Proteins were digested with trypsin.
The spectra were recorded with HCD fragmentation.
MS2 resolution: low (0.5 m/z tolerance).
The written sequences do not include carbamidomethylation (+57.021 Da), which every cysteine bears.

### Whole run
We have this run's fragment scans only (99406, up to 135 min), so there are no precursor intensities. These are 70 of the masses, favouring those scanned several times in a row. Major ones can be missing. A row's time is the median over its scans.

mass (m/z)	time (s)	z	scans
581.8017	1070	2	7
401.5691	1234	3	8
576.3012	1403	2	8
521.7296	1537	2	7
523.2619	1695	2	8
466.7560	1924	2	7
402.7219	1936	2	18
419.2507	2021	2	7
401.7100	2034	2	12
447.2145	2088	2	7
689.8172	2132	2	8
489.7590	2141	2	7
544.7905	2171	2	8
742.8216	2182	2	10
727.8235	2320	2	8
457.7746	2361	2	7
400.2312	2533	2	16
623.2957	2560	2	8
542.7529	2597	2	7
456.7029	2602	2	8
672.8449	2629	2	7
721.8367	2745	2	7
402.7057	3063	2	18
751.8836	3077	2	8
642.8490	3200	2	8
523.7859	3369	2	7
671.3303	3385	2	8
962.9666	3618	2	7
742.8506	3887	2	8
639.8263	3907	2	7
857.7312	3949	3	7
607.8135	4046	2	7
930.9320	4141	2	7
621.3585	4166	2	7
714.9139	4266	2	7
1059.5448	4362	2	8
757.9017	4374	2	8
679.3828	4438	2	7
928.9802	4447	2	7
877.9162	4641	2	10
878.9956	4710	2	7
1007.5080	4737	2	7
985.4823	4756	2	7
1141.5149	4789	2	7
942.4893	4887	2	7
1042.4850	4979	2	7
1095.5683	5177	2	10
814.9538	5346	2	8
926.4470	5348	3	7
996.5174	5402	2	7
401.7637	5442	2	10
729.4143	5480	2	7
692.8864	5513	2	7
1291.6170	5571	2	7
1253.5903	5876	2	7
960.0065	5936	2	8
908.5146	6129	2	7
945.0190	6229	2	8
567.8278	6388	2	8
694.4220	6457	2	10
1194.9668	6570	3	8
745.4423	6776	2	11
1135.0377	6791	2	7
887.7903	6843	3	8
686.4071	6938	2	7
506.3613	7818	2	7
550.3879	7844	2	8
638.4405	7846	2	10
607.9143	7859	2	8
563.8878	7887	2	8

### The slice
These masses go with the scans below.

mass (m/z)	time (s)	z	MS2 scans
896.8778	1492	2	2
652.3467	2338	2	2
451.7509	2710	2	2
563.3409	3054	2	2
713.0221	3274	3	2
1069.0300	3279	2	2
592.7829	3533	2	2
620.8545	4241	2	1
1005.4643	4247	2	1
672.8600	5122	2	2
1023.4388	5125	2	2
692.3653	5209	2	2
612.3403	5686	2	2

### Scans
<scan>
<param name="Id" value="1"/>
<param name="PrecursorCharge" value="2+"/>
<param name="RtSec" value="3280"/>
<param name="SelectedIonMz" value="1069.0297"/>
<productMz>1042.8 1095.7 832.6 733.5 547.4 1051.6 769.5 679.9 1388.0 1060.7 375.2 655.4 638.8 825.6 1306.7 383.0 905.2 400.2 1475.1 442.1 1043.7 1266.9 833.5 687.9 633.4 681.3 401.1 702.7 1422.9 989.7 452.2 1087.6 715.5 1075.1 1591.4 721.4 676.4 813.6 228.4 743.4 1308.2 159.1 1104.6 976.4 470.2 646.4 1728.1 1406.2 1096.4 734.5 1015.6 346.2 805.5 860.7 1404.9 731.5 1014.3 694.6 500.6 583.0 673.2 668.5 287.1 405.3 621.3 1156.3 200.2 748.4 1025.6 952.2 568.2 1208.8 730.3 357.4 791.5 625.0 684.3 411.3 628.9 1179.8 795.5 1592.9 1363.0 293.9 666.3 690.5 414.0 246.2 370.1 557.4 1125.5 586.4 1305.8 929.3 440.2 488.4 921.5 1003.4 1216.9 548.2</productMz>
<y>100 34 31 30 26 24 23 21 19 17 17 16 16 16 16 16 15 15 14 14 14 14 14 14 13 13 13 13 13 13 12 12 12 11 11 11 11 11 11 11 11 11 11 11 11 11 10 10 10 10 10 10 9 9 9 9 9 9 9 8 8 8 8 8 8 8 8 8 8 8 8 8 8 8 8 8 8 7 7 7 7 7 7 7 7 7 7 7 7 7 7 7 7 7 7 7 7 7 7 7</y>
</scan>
Peptide: SNQGTNLDQHPIVSVGDEVK
P(correct): 99%
Runners-up: none in contention
Ion assignments: 246.2 y2; 375.2 y3; 547.4 y5; 646.4 y6; 733.5 y7; 832.6 y8; 1042.8 y10; 1179.8 y11; 1422.9 y13; 825.6 y15++; 488.4 b5; 715.5 b7; 1095.7 b10; 1305.8 b12; 357.4 y3-H2O; 813.6 b8-NH3; 1025.6 y19++ or y10-NH3; 1404.9 b13 or y13-H2O; 734.5 y7 M+1; 833.5 y8 M+1; 1043.7 y10 M+1

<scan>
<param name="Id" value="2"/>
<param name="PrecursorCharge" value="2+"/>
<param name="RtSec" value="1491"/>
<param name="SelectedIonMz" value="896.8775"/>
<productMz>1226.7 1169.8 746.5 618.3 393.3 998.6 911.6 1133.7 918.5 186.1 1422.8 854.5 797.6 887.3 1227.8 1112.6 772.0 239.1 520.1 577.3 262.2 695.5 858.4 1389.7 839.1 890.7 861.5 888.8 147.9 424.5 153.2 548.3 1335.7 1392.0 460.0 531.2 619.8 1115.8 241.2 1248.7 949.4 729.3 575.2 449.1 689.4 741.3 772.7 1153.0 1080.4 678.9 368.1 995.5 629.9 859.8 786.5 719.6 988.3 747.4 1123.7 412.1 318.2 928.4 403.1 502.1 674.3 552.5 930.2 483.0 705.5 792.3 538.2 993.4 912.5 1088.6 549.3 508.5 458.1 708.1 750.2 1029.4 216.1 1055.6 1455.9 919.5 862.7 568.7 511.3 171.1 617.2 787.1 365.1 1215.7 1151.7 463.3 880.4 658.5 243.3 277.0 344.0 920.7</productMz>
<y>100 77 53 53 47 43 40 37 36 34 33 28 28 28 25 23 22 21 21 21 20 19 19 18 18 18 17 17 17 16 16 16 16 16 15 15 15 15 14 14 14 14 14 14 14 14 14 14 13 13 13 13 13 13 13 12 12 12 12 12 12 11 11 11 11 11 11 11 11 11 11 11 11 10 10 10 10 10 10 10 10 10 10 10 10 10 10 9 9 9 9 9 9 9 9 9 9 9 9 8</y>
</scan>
Peptide: NAGQSSDSQGN(+0.98)GAPQMSR
P(correct): 95%
Runners-up: none in contention
Ion assignments: 262.2 y2; 393.3 y3; 618.3 y5; 689.4 y6; 746.5 y7; 861.5 y8; 918.5 y9; 460.0 y9++; 1133.7 y11; 1248.7 y12; 1335.7 y13; 1422.8 y14; 186.1 b2; 243.3 b3; 458.1 b5; 858.4 b9-NH3; 1029.4 b11-H2O or y10-NH3; 919.5 y9 M+1

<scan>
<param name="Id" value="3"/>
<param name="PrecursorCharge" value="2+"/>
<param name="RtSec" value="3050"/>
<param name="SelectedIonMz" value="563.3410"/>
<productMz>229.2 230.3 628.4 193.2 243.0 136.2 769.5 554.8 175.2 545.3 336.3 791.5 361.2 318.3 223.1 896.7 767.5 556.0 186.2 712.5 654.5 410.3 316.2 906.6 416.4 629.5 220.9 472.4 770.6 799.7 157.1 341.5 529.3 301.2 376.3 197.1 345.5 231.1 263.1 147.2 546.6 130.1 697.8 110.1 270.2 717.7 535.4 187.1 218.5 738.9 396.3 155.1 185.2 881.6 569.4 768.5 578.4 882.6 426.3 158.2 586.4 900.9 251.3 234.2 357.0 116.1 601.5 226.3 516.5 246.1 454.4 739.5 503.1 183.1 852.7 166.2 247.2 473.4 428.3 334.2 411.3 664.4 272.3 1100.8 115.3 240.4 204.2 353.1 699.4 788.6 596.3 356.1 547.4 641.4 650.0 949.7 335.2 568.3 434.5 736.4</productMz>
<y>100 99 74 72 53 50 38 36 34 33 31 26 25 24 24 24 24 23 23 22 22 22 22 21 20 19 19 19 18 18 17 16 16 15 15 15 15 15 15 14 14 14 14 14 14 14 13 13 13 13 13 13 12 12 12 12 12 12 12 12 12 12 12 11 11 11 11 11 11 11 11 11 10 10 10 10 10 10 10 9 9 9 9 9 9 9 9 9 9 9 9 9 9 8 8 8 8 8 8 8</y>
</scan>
Peptide: RGLTPEILAR
P(correct): 98%
Runners-up: none in contention
Ion assignments: 175.2 y1; 246.1 y2; 472.4 y4; 601.5 y5; 799.7 y7; 428.3 b4; 654.5 b6; 767.5 b7; 229.2 y2-NH3; 454.4 y4-H2O; 197.1 b2-NH3; 410.3 b4-H2O; 186.2 a2; 768.5 b7 M+1

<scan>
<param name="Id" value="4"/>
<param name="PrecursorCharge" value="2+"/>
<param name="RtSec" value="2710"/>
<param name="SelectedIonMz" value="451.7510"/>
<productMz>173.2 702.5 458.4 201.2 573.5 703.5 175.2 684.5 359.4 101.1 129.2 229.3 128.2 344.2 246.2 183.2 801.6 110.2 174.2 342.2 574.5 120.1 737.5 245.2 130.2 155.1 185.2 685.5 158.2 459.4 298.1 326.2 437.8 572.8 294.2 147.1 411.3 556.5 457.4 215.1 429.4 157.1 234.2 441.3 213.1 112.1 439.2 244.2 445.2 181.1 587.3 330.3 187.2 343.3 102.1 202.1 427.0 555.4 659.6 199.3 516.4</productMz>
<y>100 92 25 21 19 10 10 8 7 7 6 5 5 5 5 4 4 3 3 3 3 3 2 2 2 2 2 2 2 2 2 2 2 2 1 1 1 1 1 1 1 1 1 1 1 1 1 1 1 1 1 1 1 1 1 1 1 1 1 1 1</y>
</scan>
Peptide: TVEDVLAR
P(correct): 99%
Runners-up: none in contention
Ion assignments: 175.2 y1; 246.2 y2; 359.4 y3; 458.4 y4; 573.5 y5; 702.5 y6; 801.6 y7; 201.2 b2; 229.3 y2-NH3; 684.5 y6-H2O; 183.2 b2-H2O; 173.2 a2; 459.4 y4 M+1; 574.5 y5 M+1; 703.5 y6 M+1

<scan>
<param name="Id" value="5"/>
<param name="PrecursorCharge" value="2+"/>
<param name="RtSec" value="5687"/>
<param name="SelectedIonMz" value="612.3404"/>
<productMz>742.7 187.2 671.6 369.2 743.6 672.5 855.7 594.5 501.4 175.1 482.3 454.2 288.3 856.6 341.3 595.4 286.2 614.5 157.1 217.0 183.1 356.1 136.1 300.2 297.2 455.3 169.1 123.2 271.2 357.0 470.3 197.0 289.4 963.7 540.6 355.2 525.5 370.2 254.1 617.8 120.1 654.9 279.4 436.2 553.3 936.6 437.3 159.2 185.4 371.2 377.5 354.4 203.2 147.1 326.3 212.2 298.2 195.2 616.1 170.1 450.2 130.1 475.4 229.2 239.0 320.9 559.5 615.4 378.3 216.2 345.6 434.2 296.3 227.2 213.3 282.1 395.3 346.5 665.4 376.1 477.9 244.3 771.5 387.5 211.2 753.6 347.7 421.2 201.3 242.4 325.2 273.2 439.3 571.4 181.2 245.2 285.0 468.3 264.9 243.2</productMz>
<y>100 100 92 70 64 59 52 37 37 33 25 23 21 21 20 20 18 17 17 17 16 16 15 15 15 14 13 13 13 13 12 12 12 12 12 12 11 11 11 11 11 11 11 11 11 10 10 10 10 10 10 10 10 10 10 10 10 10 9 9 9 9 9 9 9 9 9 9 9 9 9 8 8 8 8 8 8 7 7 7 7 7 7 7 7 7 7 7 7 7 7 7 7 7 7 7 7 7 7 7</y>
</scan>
Peptide: (-17.03)-QAGEIAGLNVLR
P(correct): 99%
Runners-up: none in contention
Ion assignments: 175.1 y1; 288.3 y2; 387.5 y3; 501.4 y4; 614.5 y5; 671.6 y6; 742.7 y7; 855.7 y8; 183.1 b2; 369.2 b4; 482.3 b5; 553.3 b6; 936.6 b10; 212.2 a3; 341.3 a4; 370.2 b4 M+1; 615.4 y5 M+1; 856.6 y8 M+1

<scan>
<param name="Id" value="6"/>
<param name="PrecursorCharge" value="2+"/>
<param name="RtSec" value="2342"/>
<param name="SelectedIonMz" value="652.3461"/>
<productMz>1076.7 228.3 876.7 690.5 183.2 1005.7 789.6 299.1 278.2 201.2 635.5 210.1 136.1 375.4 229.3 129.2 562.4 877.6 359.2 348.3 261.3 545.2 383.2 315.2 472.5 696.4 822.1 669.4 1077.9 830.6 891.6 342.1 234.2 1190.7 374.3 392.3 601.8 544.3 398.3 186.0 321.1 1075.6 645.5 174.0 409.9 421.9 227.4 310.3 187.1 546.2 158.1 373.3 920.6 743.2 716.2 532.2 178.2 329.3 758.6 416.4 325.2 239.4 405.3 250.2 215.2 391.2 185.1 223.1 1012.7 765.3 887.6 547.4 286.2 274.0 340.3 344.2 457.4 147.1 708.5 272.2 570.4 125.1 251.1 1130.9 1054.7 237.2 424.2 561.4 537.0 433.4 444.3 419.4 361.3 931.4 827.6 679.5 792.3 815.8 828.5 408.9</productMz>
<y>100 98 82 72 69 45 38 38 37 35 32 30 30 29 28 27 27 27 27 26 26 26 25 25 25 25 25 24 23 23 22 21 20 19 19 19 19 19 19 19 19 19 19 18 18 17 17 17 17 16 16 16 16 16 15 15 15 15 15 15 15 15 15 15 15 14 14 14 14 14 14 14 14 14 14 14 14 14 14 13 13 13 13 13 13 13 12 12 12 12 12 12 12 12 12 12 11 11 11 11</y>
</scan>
Peptide: INAESVQTINSK
P(correct): 99%
Runners-up: none in contention
Ion assignments: 147.1 y1; 234.2 y2; 348.3 y3; 562.4 y5; 690.5 y6; 789.6 y7; 876.7 y8; 1005.7 y9; 1076.7 y10; 1190.7 y11; 228.3 b2; 299.1 b3; 129.2 y1-H2O; 877.6 y8 M+1

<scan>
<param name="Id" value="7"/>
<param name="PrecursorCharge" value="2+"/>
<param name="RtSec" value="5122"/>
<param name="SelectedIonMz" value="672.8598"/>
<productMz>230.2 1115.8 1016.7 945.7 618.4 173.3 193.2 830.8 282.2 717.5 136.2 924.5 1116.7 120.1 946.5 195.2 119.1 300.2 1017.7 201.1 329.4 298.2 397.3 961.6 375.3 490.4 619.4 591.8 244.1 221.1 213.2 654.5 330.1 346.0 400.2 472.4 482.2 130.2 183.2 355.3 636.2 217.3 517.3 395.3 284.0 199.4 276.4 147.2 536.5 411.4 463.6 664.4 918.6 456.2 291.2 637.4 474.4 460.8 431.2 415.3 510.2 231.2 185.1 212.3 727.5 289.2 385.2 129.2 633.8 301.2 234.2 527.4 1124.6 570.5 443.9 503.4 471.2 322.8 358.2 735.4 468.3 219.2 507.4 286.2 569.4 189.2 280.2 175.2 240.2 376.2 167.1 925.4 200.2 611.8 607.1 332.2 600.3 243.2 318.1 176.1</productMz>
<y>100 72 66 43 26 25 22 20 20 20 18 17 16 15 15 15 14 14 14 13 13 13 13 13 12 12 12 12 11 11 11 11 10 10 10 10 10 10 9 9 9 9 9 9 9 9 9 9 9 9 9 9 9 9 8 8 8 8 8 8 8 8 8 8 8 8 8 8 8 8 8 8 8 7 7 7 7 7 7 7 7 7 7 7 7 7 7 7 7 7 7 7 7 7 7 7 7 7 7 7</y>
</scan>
Peptide: TQVADLVQDLSR
P(correct): 99%
Runners-up: none in contention
Ion assignments: 175.2 y1; 375.3 y3; 490.4 y4; 618.4 y5; 717.5 y6; 830.8 y7; 945.7 y8; 1016.7 y9; 1115.8 y10; 230.2 b2; 329.4 b3; 400.2 b4; 727.5 b7; 212.3 b2-H2O; 213.2 b2-NH3; 619.4 y5 M+1; 946.5 y8 M+1; 1017.7 y9 M+1; 1116.7 y10 M+1

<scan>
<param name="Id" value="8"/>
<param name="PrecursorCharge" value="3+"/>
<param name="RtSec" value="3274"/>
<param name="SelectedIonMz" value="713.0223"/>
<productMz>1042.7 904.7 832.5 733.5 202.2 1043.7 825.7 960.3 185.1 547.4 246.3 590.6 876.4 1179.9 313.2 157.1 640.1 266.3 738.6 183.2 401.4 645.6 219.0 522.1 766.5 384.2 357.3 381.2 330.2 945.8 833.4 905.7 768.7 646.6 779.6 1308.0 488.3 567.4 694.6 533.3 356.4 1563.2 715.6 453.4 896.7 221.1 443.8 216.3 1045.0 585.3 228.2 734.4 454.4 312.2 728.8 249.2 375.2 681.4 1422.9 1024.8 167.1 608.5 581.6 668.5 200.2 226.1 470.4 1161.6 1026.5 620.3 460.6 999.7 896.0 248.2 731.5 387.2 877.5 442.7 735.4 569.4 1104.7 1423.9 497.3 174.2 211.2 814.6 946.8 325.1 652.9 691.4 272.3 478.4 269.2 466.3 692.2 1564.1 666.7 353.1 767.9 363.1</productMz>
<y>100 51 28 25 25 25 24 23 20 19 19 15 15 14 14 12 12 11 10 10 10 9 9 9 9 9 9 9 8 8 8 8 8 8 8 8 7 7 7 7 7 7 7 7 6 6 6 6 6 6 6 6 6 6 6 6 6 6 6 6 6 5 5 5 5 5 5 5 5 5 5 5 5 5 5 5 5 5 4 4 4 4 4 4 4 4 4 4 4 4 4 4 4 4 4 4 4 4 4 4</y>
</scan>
Same neutral mass as scan 1, in a different charge state and at about the same time. Shared peaks include that scan's y2, y5, y7, y8, y10, y11, y13 and y15++.
Peptide: SNQGTNLDQHPIVSVGDEVK
P(correct): 99%
Runners-up: none in contention
Ion assignments: 246.3 y2; 547.4 y5; 733.5 y7; 832.5 y8; 945.8 y9; 1042.7 y10; 522.1 y10++; 1179.9 y11; 590.6 y11++; 1422.9 y13; 768.7 y14++; 825.7 y15++; 876.4 y16++; 904.7 y17++; 202.2 b2; 330.2 b3; 488.3 b5; 357.3 y3-H2O; 814.6 y8-H2O; 645.6 y12-H2O++; 185.1 b2-NH3; 312.2 b3-H2O; 313.2 b3-NH3; 585.3 b6-NH3; 174.2 a2; 734.4 y7 M+1; 833.4 y8 M+1; 1043.7 y10 M+1; 1423.9 y13 M+1

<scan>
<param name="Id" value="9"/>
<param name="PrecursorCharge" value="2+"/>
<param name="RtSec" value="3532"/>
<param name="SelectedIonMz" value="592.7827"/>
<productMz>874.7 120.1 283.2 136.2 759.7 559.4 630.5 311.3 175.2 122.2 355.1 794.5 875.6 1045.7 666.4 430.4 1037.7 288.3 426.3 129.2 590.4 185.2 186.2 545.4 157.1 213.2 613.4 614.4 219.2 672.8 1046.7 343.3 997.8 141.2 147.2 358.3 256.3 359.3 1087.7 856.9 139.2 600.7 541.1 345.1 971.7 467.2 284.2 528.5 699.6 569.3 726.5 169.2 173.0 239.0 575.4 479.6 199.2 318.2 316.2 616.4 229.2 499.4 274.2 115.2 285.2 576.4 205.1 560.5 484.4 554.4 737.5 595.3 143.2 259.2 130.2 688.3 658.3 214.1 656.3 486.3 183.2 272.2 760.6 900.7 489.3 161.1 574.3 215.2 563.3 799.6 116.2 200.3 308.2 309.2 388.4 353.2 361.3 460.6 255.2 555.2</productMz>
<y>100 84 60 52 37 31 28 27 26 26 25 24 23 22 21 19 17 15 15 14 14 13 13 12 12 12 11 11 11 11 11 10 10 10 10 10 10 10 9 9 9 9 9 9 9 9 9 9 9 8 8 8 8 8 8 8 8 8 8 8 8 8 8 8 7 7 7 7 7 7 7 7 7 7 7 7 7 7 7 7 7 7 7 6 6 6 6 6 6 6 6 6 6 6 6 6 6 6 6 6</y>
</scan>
Peptide: FYDEAEAALR
P(correct): 99%
Runners-up: none in contention
Ion assignments: 175.2 y1; 288.3 y2; 430.4 y4; 559.4 y5; 630.5 y6; 759.7 y7; 874.7 y8; 1037.7 y9; 311.3 b2; 426.3 b3; 737.5 b6-H2O; 283.2 a2; 136.2 immonium Y; 560.5 y5 M+1; 760.6 y7 M+1; 875.6 y8 M+1

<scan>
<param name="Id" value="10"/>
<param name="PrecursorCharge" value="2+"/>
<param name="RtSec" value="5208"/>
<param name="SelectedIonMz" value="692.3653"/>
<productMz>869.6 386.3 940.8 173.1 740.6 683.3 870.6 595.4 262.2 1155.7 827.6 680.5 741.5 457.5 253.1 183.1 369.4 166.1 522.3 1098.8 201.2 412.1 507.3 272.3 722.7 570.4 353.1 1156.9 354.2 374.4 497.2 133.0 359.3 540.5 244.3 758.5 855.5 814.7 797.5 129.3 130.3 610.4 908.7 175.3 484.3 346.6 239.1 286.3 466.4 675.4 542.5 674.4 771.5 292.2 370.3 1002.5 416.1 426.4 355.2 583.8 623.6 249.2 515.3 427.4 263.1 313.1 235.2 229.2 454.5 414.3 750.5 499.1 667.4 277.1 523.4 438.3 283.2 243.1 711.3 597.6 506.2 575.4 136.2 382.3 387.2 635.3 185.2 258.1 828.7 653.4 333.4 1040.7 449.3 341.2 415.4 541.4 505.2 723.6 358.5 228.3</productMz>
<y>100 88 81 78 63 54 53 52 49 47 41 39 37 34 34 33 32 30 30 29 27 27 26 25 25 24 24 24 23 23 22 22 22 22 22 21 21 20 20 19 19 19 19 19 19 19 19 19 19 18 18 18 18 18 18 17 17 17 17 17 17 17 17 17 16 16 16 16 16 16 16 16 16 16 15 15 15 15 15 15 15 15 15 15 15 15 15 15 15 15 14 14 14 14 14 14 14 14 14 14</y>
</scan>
Peptide: DGLSAAEGLLAPGGR
P(correct): 99%
Runners-up: none in contention
Ion assignments: 175.3 y1; 386.3 y4; 457.5 y5; 570.4 y6; 740.6 y8; 869.6 y9; 940.8 y10; 1098.8 y12; 173.1 b2; 286.3 b3; 515.3 b6; 814.7 b9; 387.2 y4 M+1; 741.5 y8 M+1; 870.6 y9 M+1

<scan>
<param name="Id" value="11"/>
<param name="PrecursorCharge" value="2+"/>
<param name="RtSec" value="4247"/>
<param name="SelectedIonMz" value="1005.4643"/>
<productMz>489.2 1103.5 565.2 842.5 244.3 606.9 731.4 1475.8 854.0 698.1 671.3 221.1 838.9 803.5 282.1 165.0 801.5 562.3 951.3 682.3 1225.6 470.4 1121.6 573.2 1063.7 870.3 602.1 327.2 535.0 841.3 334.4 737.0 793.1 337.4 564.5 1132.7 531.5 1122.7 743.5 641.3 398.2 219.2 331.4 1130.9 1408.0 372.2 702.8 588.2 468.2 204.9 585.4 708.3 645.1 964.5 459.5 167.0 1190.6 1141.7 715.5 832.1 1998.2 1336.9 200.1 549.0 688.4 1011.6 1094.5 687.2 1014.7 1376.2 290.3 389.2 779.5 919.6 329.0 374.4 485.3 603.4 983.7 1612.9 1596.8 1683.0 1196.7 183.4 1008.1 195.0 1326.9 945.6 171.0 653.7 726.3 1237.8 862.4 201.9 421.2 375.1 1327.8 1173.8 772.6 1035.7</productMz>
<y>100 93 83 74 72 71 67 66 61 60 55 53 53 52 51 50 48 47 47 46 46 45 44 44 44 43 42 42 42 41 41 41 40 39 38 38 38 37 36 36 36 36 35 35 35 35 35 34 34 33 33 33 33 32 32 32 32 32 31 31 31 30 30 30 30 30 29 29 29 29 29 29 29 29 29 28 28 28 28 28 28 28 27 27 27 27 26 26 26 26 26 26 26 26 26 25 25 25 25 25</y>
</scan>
Peptide: unidentified

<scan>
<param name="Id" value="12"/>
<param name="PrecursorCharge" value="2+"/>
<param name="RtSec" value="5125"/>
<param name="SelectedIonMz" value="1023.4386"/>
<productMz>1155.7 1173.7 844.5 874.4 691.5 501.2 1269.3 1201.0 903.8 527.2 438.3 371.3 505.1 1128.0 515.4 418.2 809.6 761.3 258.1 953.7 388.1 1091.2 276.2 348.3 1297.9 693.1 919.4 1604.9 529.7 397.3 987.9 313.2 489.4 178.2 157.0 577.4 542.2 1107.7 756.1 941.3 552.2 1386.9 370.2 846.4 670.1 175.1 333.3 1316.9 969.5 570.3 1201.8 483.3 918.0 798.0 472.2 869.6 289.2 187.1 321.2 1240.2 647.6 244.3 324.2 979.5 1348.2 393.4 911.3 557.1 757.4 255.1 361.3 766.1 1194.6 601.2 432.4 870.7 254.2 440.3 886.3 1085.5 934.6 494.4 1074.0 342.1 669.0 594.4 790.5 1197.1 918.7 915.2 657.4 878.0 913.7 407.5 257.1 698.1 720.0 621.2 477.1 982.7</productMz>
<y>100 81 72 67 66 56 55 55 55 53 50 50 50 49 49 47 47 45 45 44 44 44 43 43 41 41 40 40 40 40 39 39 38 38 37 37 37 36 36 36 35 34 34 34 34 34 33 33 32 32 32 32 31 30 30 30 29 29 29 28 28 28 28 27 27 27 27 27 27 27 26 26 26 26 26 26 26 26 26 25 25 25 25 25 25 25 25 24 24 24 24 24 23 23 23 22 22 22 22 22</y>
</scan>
Peptide: NSADFDQLSDYVADSGEGR
P(correct): 99%
Runners-up: none in contention
Ion assignments: 175.1 y1; 361.3 y3; 418.2 y4; 505.1 y5; 691.5 y7; 790.5 y8; 953.7 y9; 1155.7 y11; 388.1 b4; 255.1 b3-H2O; 370.2 b4-H2O; 371.3 b4-NH3; 761.3 b7-NH3; 874.4 b8-NH3

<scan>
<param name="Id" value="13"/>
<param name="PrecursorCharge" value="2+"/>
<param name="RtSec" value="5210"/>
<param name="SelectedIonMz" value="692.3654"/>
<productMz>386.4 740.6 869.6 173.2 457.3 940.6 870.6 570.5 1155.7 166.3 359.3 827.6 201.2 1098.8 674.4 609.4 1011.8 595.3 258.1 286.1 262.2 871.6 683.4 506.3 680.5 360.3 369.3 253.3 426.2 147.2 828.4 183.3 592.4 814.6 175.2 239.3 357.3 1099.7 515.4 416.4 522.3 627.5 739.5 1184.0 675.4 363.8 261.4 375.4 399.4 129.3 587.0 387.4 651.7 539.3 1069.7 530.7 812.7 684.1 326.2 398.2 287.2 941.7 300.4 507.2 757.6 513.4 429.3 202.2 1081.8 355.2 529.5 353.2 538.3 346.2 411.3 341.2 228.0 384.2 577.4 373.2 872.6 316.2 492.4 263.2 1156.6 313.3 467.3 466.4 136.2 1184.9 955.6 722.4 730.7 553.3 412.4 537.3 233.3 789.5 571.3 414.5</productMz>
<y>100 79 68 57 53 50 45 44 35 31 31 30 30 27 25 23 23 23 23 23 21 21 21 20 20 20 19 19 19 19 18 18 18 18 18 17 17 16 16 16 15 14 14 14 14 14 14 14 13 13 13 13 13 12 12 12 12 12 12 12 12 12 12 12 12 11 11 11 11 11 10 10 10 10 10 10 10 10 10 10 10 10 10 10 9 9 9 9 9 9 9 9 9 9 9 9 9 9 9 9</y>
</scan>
Same precursor as scan 10 and at about the same time. The peaks in common include scan 10's y1, y4, y5, y6, y8, y9, y10 and y12.
Peptide: DGLSAAEGLLAPGGR
P(correct): 99%
Runners-up: none in contention
Ion assignments: 175.2 y1; 386.4 y4; 457.3 y5; 570.5 y6; 740.6 y8; 869.6 y9; 940.6 y10; 1011.8 y11; 1098.8 y12; 173.2 b2; 373.2 b4; 515.4 b6; 814.6 b9; 355.2 b4-H2O; 387.4 y4 M+1; 571.3 y6 M+1; 870.6 y9 M+1; 941.7 y10 M+1; 1099.7 y12 M+1

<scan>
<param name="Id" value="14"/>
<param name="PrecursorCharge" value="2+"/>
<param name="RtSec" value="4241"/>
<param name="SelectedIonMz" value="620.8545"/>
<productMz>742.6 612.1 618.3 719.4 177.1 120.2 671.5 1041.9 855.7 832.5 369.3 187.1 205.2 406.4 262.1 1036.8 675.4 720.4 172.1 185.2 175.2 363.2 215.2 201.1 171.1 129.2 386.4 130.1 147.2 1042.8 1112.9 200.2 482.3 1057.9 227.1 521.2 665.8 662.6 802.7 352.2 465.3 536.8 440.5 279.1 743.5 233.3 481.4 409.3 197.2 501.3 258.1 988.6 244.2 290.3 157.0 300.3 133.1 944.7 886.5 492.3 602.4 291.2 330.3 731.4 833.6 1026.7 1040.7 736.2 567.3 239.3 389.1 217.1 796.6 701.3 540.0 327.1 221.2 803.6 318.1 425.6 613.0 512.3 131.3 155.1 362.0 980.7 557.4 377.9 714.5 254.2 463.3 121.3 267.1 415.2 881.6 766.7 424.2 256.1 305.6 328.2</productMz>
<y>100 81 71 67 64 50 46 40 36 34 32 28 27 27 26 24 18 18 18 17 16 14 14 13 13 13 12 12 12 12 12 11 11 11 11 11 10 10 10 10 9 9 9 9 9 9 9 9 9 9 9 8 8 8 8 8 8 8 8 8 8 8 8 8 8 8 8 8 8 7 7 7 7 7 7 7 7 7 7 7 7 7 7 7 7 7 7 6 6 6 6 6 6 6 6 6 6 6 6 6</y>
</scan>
Against scan 5, the neutral mass is about 17.03 Da heavier. The peaks in common include scan 5's y1, y4, y6, y7 and y8. Moved by the same mass: that scan's b2 to 200.2, b4 to 386.4.
Peptide: QAGEIAGLNVLR
P(correct): 99%
Runners-up: none in contention
Ion assignments: 175.2 y1; 501.3 y4; 671.5 y6; 742.6 y7; 855.7 y8; 1041.9 y10; 200.2 b2; 386.4 b4; 239.3 b3-H2O; 481.4 b5-H2O; 482.3 b5-NH3; 172.1 a2; 369.3 y3-H2O or b4-NH3; 612.1 precursor-H2O++; 743.5 y7 M+1; 1042.8 y10 M+1

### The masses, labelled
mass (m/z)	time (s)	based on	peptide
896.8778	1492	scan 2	NAGQSSDSQGN(+0.98)GAPQMSR
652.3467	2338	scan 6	INAESVQTINSK
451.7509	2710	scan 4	TVEDVLAR
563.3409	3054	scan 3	RGLTPEILAR
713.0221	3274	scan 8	SNQGTNLDQHPIVSVGDEVK
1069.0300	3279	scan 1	SNQGTNLDQHPIVSVGDEVK
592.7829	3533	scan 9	FYDEAEAALR
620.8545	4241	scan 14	QAGEIAGLNVLR
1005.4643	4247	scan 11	unknown
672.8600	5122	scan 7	TQVADLVQDLSR
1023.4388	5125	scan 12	NSADFDQLSDYVADSGEGR
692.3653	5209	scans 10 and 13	DGLSAAEGLLAPGGR
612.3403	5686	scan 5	(-17.03)-QAGEIAGLNVLR